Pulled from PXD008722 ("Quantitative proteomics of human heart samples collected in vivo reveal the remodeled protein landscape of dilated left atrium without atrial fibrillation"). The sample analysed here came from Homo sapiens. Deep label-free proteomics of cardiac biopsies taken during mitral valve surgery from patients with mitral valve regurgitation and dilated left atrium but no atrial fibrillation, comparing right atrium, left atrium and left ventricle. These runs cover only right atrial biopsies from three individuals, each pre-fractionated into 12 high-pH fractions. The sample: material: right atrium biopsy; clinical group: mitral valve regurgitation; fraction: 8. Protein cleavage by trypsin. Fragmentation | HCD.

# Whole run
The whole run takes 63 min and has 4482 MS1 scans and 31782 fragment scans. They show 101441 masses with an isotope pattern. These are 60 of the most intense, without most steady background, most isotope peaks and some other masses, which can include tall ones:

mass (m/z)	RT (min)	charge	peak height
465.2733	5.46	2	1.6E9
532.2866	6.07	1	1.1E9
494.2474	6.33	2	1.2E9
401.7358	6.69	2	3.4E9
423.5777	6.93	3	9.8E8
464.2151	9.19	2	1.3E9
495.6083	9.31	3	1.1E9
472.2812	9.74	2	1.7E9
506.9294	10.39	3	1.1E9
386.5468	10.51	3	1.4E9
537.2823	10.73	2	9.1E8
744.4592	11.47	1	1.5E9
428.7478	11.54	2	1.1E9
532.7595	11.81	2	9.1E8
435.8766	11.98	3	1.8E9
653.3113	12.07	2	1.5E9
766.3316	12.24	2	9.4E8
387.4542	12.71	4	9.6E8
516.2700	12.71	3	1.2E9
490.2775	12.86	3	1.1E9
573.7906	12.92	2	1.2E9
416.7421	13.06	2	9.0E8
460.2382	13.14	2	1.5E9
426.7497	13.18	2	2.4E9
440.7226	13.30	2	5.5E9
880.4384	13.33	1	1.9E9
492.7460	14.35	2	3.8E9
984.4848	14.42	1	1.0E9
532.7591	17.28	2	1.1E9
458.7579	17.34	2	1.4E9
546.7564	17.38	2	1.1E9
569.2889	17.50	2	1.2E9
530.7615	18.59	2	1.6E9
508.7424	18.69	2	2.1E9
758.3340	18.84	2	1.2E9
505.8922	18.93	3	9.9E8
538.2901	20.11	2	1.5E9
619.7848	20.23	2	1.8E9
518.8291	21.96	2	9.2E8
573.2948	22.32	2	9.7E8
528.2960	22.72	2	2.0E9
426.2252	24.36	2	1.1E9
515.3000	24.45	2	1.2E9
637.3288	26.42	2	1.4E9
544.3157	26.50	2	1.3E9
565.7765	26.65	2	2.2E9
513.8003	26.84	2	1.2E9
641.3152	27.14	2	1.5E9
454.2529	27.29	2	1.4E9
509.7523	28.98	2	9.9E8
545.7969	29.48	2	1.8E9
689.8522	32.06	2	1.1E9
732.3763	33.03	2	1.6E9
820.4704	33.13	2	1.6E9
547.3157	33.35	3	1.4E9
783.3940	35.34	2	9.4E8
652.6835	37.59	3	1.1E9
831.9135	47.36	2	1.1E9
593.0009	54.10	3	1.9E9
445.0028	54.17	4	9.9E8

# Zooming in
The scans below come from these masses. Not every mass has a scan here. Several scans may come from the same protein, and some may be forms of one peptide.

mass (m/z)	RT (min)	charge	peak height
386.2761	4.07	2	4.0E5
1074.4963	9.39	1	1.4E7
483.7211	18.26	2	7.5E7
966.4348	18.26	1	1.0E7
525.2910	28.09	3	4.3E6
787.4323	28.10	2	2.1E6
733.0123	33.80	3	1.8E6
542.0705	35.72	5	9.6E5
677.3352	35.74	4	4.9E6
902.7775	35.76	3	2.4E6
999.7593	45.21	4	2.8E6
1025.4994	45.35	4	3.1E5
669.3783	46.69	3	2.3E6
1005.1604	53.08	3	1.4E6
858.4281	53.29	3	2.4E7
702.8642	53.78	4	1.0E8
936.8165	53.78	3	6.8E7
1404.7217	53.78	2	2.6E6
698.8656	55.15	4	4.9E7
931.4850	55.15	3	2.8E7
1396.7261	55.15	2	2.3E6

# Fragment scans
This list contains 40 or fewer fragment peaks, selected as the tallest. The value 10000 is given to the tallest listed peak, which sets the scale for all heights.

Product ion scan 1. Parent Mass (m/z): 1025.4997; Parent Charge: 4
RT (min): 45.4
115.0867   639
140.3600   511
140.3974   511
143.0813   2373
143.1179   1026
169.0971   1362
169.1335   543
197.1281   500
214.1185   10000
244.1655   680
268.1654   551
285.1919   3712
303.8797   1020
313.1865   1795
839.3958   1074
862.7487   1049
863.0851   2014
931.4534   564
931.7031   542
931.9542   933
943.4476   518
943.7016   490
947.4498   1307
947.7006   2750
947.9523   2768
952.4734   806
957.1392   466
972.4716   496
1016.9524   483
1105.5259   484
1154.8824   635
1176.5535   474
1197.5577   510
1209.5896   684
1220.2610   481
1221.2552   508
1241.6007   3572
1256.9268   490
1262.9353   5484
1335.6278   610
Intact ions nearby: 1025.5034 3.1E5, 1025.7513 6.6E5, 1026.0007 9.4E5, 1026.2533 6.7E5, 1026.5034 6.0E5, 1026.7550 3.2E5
Peak assignments: y7 at 839.3958; y8 +L at 952.4734; y23++ at 1335.6278; y28+++ at 1105.5259; y30+++ +EF at 1197.5577; y32+++ +PV at 1262.9353; b2 +AA at 143.0813; b3 +A at 214.1185; b4 +V at 313.1865; a2 at 115.0867; a4 at 285.1919; internal VP-CO at 169.1335; internal VP at 197.1281; internal AVP at 268.1654
Sequence: AAAVPVEFQEHHLSEVQNM(ox)ASEEKLEQVLSSM(ox)KENK (60%); or another sequence or form (40%)

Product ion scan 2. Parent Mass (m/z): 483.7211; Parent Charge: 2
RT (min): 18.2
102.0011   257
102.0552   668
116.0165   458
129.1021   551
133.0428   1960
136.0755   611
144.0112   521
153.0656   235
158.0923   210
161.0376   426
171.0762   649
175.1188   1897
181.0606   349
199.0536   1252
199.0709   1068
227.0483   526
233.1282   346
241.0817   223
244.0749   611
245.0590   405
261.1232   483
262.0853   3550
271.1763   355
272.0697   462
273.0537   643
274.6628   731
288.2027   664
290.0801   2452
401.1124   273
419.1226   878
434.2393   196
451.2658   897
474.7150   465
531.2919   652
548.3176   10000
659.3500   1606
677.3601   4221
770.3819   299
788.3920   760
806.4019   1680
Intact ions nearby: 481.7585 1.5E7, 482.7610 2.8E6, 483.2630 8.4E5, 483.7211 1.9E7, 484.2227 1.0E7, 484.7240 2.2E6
Peak assignments: y1 +R at 175.1188; y2 +L at 288.2027; y3 +Y at 451.2658; y4 +P at 548.3176; y4++ at 274.6628; y5 +E at 677.3601; y6 +E at 806.4019; b2 +C(cam)E at 290.0801; b3 +E at 419.1226; y1-NH3 at 158.0923; y2-NH3 at 271.1763; y3-NH3 at 434.2393; y4-NH3 at 531.2919; y5-H2O at 659.3500; y6-H2O at 788.3920; b2-H2O at 272.0697; b3-H2O at 401.1124; a1 at 133.0428; a2 at 262.0853; precursor-H2O++ at 474.7150; internal PY-CO at 233.1282; internal PY at 261.1232; immonium E at 102.0552; immonium Y at 136.0755
Sequence: C(cam)EEPYLR (99%)

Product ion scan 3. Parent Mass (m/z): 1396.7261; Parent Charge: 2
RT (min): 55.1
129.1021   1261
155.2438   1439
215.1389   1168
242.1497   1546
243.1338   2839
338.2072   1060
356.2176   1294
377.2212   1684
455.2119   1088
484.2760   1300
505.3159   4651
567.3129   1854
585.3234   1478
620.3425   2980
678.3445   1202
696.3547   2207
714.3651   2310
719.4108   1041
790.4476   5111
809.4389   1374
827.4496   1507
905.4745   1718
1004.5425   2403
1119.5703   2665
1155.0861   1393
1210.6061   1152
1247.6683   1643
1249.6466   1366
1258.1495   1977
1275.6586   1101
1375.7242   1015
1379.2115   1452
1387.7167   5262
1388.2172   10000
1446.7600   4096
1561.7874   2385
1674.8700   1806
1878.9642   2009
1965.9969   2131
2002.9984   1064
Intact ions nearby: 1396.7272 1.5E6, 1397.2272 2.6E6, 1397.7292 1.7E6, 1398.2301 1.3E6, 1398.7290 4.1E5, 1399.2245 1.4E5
Peak assignments: y3 +VMK at 377.2212; y4 +K at 505.3159; y5 +D at 620.3425; y6 +V at 719.4108; y7 +A at 790.4476; y8 +D at 905.4745; y9 +V at 1004.5425; y10 +D at 1119.5703; y11 +K at 1247.6683; y12 +Q at 1375.7242; y13 +A at 1446.7600; y14 +D at 1561.7874; y15 +L at 1674.8700; y17 +GF at 1878.9642; y18 +S at 1965.9969; y21++ +TEL at 1155.0861; y23++ +LQ at 1275.6586; b2 +EL at 243.1338; b3 +L at 356.2176; b4 +Q at 484.2760; b5 +T at 585.3234; b6 +E at 714.3651; b7 +L at 827.4496; b18 at 2002.9984; b23++ at 1258.1495; y1-H2O at 129.1021; y22-NH3++ at 1210.6061; b3-H2O at 338.2072; b5-H2O at 567.3129; b6-H2O at 696.3547; b7-H2O at 809.4389; a2 at 215.1389; precursor-H2O++ at 1387.7167; precursor-NH3++ at 1388.2172; internal LQ at 242.1497
Sequence: ELLQTELSGFLDAQKDVDAVDKVMK (99%)

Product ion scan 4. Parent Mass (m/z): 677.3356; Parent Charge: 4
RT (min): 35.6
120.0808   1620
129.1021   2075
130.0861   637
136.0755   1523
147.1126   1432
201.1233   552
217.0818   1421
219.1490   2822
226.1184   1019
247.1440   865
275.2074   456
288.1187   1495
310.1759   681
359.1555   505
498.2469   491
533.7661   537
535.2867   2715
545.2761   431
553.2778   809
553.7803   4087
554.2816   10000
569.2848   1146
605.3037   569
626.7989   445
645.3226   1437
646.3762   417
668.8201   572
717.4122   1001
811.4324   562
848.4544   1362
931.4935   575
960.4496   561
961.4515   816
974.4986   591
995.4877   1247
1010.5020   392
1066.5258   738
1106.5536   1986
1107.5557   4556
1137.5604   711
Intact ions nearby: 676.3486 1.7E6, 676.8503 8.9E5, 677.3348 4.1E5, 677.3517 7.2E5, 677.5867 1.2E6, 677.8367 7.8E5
Peak assignments: y1 +K at 147.1126; y2 +Y at 310.1759; y4 +PQ at 535.2867; y6 +YI at 811.4324; y7 +Y at 974.4986; y8 +Y at 1137.5604; y8++ at 569.2848; b9 at 995.4877; b9++ at 498.2469; y1-H2O at 129.1021; y1-NH3 at 130.0861; b5-H2O at 605.3037; b11-H2O++ at 626.7989; a2 at 201.1233; immonium F at 120.0808; immonium Y at 136.0755
Sequence: EVKEHVGTDQFGNKYYYIPQYK (90%)

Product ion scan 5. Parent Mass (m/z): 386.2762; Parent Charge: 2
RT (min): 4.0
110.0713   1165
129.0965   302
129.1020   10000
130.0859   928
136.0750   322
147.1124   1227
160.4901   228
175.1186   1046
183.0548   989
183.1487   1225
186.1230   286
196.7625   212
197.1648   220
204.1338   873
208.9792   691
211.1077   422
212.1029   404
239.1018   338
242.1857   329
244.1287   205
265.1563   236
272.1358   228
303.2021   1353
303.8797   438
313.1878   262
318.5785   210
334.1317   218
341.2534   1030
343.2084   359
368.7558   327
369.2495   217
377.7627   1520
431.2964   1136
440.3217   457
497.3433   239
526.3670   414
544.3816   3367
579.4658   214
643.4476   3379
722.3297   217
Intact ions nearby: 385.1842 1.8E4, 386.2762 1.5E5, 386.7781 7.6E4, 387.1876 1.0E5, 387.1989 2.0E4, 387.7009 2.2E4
Peak assignments: y1 +K at 147.1124; y2 +G at 204.1338; y3 +V at 303.2021; y4 +K at 431.2964; y5 +I at 544.3816; y6 +V at 643.4476; b3 +KVI at 341.2534; y1-H2O at 129.1020; y1-NH3 at 130.0859; y2-H2O at 186.1230; precursor-NH3++ at 377.7627; internal VIKV at 440.3217
Sequence: KVIKVGK (98%)

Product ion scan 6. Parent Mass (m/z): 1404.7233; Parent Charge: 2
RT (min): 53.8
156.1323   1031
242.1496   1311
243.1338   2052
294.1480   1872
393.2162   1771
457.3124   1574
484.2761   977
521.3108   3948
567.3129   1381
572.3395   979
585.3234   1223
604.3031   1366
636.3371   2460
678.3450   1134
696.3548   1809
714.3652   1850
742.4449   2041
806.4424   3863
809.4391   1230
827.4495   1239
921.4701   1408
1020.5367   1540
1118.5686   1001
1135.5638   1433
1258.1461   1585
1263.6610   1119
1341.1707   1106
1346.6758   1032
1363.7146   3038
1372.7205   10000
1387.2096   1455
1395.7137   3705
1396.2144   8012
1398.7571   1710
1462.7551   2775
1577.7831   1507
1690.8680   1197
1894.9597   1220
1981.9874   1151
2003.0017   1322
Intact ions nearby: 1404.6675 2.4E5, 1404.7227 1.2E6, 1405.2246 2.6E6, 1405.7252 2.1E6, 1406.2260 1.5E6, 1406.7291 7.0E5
Against scan 3, the neutral mass is about 15.99 Da heavier. The peaks in common include that scan's b2, b4, b5, b6, b7, b18 and b23++. Shifted by that mass: that scan's y3 to 393.2162, y4 to 521.3108, y5 to 636.3371, y7 to 806.4424, y8 to 921.4701.
Peak assignments: y2 +M(ox)K at 294.1480; y3 +V at 393.2162; y4 +K at 521.3108; y5 +D at 636.3371; y7 +AV at 806.4424; y8 +D at 921.4701; y9 +V at 1020.5367; y10 +D at 1135.5638; y11 +K at 1263.6610; y13 +AQ at 1462.7551; y14 +D at 1577.7831; y15 +L at 1690.8680; y17 +GF at 1894.9597; y18 +S at 1981.9874; b2 +EL at 243.1338; b4 +LQ at 484.2761; b5 +T at 585.3234; b6 +E at 714.3652; b7 +L at 827.4495; b10 +SGF at 1118.5686; b12 +LD at 1346.6758; b18 at 2003.0017; b23++ at 1258.1461; y4-CH4SO at 457.3124; y5-CH4SO at 572.3395; y7-CH4SO at 742.4449; y13-CH4SO at 1398.7571; b5-H2O at 567.3129; b7-H2O at 809.4391; precursor-CH4SO++ at 1372.7205; precursor-H2O++ at 1395.7137; precursor-NH3++ at 1396.2144; internal LQ at 242.1496
Sequence: ELLQTELSGFLDAQKDVDAVDKVM(ox)K (98%)

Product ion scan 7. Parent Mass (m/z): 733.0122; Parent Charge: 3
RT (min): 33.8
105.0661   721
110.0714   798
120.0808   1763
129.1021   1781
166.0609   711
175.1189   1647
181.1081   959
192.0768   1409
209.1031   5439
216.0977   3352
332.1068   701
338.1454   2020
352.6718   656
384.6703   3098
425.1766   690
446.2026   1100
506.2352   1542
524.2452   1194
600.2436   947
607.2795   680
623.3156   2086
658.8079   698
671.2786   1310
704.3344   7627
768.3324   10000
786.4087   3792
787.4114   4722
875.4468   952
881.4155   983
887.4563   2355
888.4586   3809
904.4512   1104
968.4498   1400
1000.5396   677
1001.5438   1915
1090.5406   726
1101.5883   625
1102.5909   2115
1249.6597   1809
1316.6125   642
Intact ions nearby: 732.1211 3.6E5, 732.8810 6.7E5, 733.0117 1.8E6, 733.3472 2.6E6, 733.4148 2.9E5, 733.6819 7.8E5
Peak assignments: y1 +R at 175.1189; y4 +YM(ox)D at 600.2436; y5 +A at 671.2786; y6 +P at 768.3324; y6++ at 384.6703; y7 +L at 881.4155; y8 +S at 968.4498; b2 +AH at 209.1031; b3 +E at 338.1454; b4 +S at 425.1766; b5 +V at 524.2452; b6 +V at 623.3156; b12 at 1316.6125; b12++ at 658.8079; y5-CH4SO at 607.2795; y6-CH4SO at 704.3344; y6-CH4SO++ at 352.6718; y8-CH4SO at 904.4512; b5-H2O at 506.2352; a2 at 181.1081; internal SED at 332.1068; immonium H at 110.0714; immonium F at 120.0808
Sequence: AHESVVKSEDFSLPAYM(ox)DR (99%)
Looks chimeric with: SQFTITPGSEQIR, charge 2, m/z 732.38; its peaks: b2 at 216.0977; y7 at 786.4087; y8 at 887.4563; y9 at 1000.5396; y10 at 1101.5883

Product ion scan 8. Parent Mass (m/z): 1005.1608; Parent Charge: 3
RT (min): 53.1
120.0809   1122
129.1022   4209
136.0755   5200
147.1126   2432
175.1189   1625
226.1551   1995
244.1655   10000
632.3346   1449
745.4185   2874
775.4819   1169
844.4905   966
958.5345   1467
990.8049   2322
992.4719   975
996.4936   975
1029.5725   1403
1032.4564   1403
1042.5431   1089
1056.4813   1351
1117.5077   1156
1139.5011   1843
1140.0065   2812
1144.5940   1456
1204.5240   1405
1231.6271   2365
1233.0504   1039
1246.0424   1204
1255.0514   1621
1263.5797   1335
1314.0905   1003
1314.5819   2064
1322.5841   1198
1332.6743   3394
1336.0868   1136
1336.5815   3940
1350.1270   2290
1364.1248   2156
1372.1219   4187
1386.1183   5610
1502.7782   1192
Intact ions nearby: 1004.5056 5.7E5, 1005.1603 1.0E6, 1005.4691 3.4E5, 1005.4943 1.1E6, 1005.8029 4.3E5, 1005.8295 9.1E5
Peak assignments: y1 +R at 175.1189; y5 at 632.3346; y6 +L at 745.4185; y7 +V at 844.4905; y8 +N at 958.5345; y9 +A at 1029.5725; y10 +D at 1144.5940; y11 +S at 1231.6271; y12 +T at 1332.6743; y14 +GI at 1502.7782; immonium Y at 136.0755
Sequence: IYKLNEDM(ox)AC(cam)SVAGITSDANVLTNELR (90%)

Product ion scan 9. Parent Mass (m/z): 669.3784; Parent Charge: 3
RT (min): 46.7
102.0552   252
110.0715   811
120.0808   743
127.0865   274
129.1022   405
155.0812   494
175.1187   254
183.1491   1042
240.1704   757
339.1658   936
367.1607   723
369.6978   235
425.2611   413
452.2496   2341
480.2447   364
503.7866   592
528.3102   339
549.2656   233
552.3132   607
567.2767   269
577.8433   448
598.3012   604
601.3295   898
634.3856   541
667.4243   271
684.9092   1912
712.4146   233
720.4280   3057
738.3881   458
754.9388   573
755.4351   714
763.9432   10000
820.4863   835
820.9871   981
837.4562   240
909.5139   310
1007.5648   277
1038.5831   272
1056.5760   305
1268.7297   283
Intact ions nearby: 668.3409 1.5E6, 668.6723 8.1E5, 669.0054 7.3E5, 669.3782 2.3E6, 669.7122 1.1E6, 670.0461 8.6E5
Peak assignments: y1 +R at 175.1187; y6 at 667.4243; y9++ +MTR at 528.3102; y10++ +V at 577.8433; y11++ +L at 634.3856; y12++ +T at 684.9092; y13++ +A at 720.4280; y14++ +S at 763.9432; y15++ +I at 820.4863; b4 at 367.1607; b5 +I at 480.2447; b6 +S at 567.2767; y9-NH3 at 1038.5831; y14-H2O++ at 754.9388; y14-NH3++ at 755.4351; b6-H2O at 549.2656; a4 at 339.1658; a5 at 452.2496; internal GP-CO at 127.0865; internal GP at 155.0812; y15++ iso1 at 820.9871
Sequence: Q(-nh3)TGPISATLVMTRPIKGPR (70%); or another sequence or form (30%)

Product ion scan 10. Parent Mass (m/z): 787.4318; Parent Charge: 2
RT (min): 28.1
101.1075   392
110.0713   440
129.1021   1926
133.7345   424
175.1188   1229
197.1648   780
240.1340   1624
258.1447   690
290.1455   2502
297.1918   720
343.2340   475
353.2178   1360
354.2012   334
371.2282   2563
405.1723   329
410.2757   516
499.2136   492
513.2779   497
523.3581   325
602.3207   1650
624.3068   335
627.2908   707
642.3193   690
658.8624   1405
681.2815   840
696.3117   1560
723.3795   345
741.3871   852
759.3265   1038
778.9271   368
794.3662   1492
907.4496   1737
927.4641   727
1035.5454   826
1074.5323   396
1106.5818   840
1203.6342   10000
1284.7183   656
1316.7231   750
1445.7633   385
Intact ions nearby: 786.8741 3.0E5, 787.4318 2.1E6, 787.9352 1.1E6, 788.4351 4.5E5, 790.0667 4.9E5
Peak assignments: y1 +R at 175.1188; y2 +D at 290.1455; y3 +D at 405.1723; y5 +FE at 681.2815; y6 +I at 794.3662; y7 +I at 907.4496; y8 +K at 1035.5454; y9 +A at 1106.5818; y10 +P at 1203.6342; y10++ at 602.3207; y11 +I at 1316.7231; y11++ at 658.8624; y12 +E at 1445.7633; y12++ at 723.3795; b2 +KE at 258.1447; b3 +I at 371.2282; b11 at 1284.7183; b2-H2O at 240.1340; b3-H2O at 353.2178; b3-NH3 at 354.2012; a1 at 101.1075; a3 at 343.2340; internal PAK at 297.1918; internal IPAK at 410.2757; internal PAKII at 523.3581
Sequence: KEIPAKIIFEDDR (99%)

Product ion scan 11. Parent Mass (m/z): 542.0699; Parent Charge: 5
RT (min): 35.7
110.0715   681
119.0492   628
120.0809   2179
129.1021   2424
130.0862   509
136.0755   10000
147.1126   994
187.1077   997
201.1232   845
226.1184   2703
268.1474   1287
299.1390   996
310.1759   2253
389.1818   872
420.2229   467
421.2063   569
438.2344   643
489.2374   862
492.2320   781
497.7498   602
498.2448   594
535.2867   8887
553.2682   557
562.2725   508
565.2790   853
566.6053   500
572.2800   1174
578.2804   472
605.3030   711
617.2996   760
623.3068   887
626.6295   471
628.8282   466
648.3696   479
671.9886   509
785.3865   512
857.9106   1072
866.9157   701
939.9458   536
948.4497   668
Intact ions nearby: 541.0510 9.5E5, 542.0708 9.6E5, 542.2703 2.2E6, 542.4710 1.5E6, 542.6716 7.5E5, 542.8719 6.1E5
The same neutral mass as scan 4, in a different charge state and at about the same time. Shared peaks include scan 4's b9++, y1, y2 and y4.
Peak assignments: y1 +K at 147.1126; y2 +Y at 310.1759; y3 +Q at 438.2344; y4 +P at 535.2867; y4++ at 268.1474; y5 +I at 648.3696; b9++ at 498.2448; b10++ +Q at 562.2725; b14++ at 785.3865; b15++ +Y at 866.9157; b15+++ at 578.2804; b16++ +Y at 948.4497; y1-H2O at 129.1021; y1-NH3 at 130.0862; y3-H2O at 420.2229; y3-NH3 at 421.2063; b5-H2O at 605.3030; b9-H2O++ at 489.2374; b10-H2O++ at 553.2682; b15-H2O++ at 857.9106; a2 at 201.1232; internal PQ at 226.1184; internal PQY at 389.1818; immonium H at 110.0715; immonium F at 120.0809; immonium Y at 136.0755
Sequence: EVKEHVGTDQFGNKYYYIPQYK (99%)

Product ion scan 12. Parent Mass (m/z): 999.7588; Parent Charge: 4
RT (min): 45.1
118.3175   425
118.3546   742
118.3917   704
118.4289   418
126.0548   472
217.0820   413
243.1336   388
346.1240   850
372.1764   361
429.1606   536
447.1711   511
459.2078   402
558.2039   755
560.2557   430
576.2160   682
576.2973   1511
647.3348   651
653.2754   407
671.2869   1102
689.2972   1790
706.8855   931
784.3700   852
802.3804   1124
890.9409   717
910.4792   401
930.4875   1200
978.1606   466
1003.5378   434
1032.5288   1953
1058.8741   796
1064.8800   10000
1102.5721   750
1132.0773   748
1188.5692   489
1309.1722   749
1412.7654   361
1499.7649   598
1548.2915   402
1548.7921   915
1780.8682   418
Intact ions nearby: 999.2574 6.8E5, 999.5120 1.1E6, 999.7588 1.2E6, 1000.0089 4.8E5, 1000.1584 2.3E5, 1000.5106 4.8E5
Peak assignments: y6 at 576.2973; y7 +A at 647.3348; y10 +PSV at 930.4875; y12 +EE at 1188.5692; y17 at 1780.8682; y17++ at 890.9409; y29++ at 1499.7649; y30++ +P at 1548.2915; y30+++ at 1032.5288; y31+++ +P at 1064.8800; y32+++ +L at 1102.5721; b4 at 447.1711; b5 +E at 576.2160; b6 +L at 689.2972; b7 +L at 802.3804; b4-H2O at 429.1606; b5-H2O at 558.2039; b6-H2O at 671.2869; b7-H2O at 784.3700; internal SE at 217.0820; internal EL at 243.1336; internal SEE at 346.1240; internal EEL at 372.1764; internal SEEL at 459.2078; y30++ iso1 at 1548.7921
Sequence: ETSEELLPPPVQTQIKGHASAPYFGKEEPSVAPSSTGK as its M+2 isotope (90%)

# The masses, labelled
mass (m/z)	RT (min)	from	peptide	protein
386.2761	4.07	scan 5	KVIKVGK	IDH3B
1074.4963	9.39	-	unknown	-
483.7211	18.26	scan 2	C(cam)EEPYLR	FBLN5
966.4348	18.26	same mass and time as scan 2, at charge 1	C(cam)EEPYLR	FBLN5
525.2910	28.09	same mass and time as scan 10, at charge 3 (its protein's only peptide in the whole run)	KEIPAKIIFEDDR	HINT1 (rests on one peptide)
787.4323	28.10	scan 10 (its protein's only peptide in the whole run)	KEIPAKIIFEDDR	HINT1 (rests on one peptide)
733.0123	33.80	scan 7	AHESVVKSEDFSLPAYM(ox)DR	COX4I1
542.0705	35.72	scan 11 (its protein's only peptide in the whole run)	EVKEHVGTDQFGNKYYYIPQYK	NDUFAF2 (rests on one peptide)
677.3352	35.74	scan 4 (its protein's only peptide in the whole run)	EVKEHVGTDQFGNKYYYIPQYK	NDUFAF2 (rests on one peptide)
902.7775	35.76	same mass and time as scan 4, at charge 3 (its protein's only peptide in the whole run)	EVKEHVGTDQFGNKYYYIPQYK	NDUFAF2 (rests on one peptide)
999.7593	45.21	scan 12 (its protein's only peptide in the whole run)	ETSEELLPPPVQTQIKGHASAPYFGKEEPSVAPSSTGK as its M+2 isotope	NDUFAF2 (rests on one peptide)
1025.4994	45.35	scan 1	AAAVPVEFQEHHLSEVQNM(ox)ASEEKLEQVLSSM(ox)KENK (uncertain)	IDH3B, if the peptide is right
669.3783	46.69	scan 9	Q(-nh3)TGPISATLVMTRPIKGPR (uncertain)	FBLN5, if the peptide is right
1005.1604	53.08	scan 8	IYKLNEDM(ox)AC(cam)SVAGITSDANVLTNELR	PSMA4
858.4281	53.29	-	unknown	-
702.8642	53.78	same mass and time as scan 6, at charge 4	ELLQTELSGFLDAQKDVDAVDKVM(ox)K	S100A1
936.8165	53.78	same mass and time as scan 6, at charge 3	ELLQTELSGFLDAQKDVDAVDKVM(ox)K	S100A1
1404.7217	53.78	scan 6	ELLQTELSGFLDAQKDVDAVDKVM(ox)K	S100A1
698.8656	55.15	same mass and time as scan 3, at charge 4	ELLQTELSGFLDAQKDVDAVDKVMK	S100A1
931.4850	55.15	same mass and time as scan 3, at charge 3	ELLQTELSGFLDAQKDVDAVDKVMK	S100A1
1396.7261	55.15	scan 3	ELLQTELSGFLDAQKDVDAVDKVMK	S100A1

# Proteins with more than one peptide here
- Scans 4, 11 and 12: 2 peptides of NADH dehydrogenase [ubiquinone] 1 alpha subcomplex assembly factor 2 (NDUFAF2, Q8N183). These scans cover residues 18-39 and 115-152 of its 169 residues.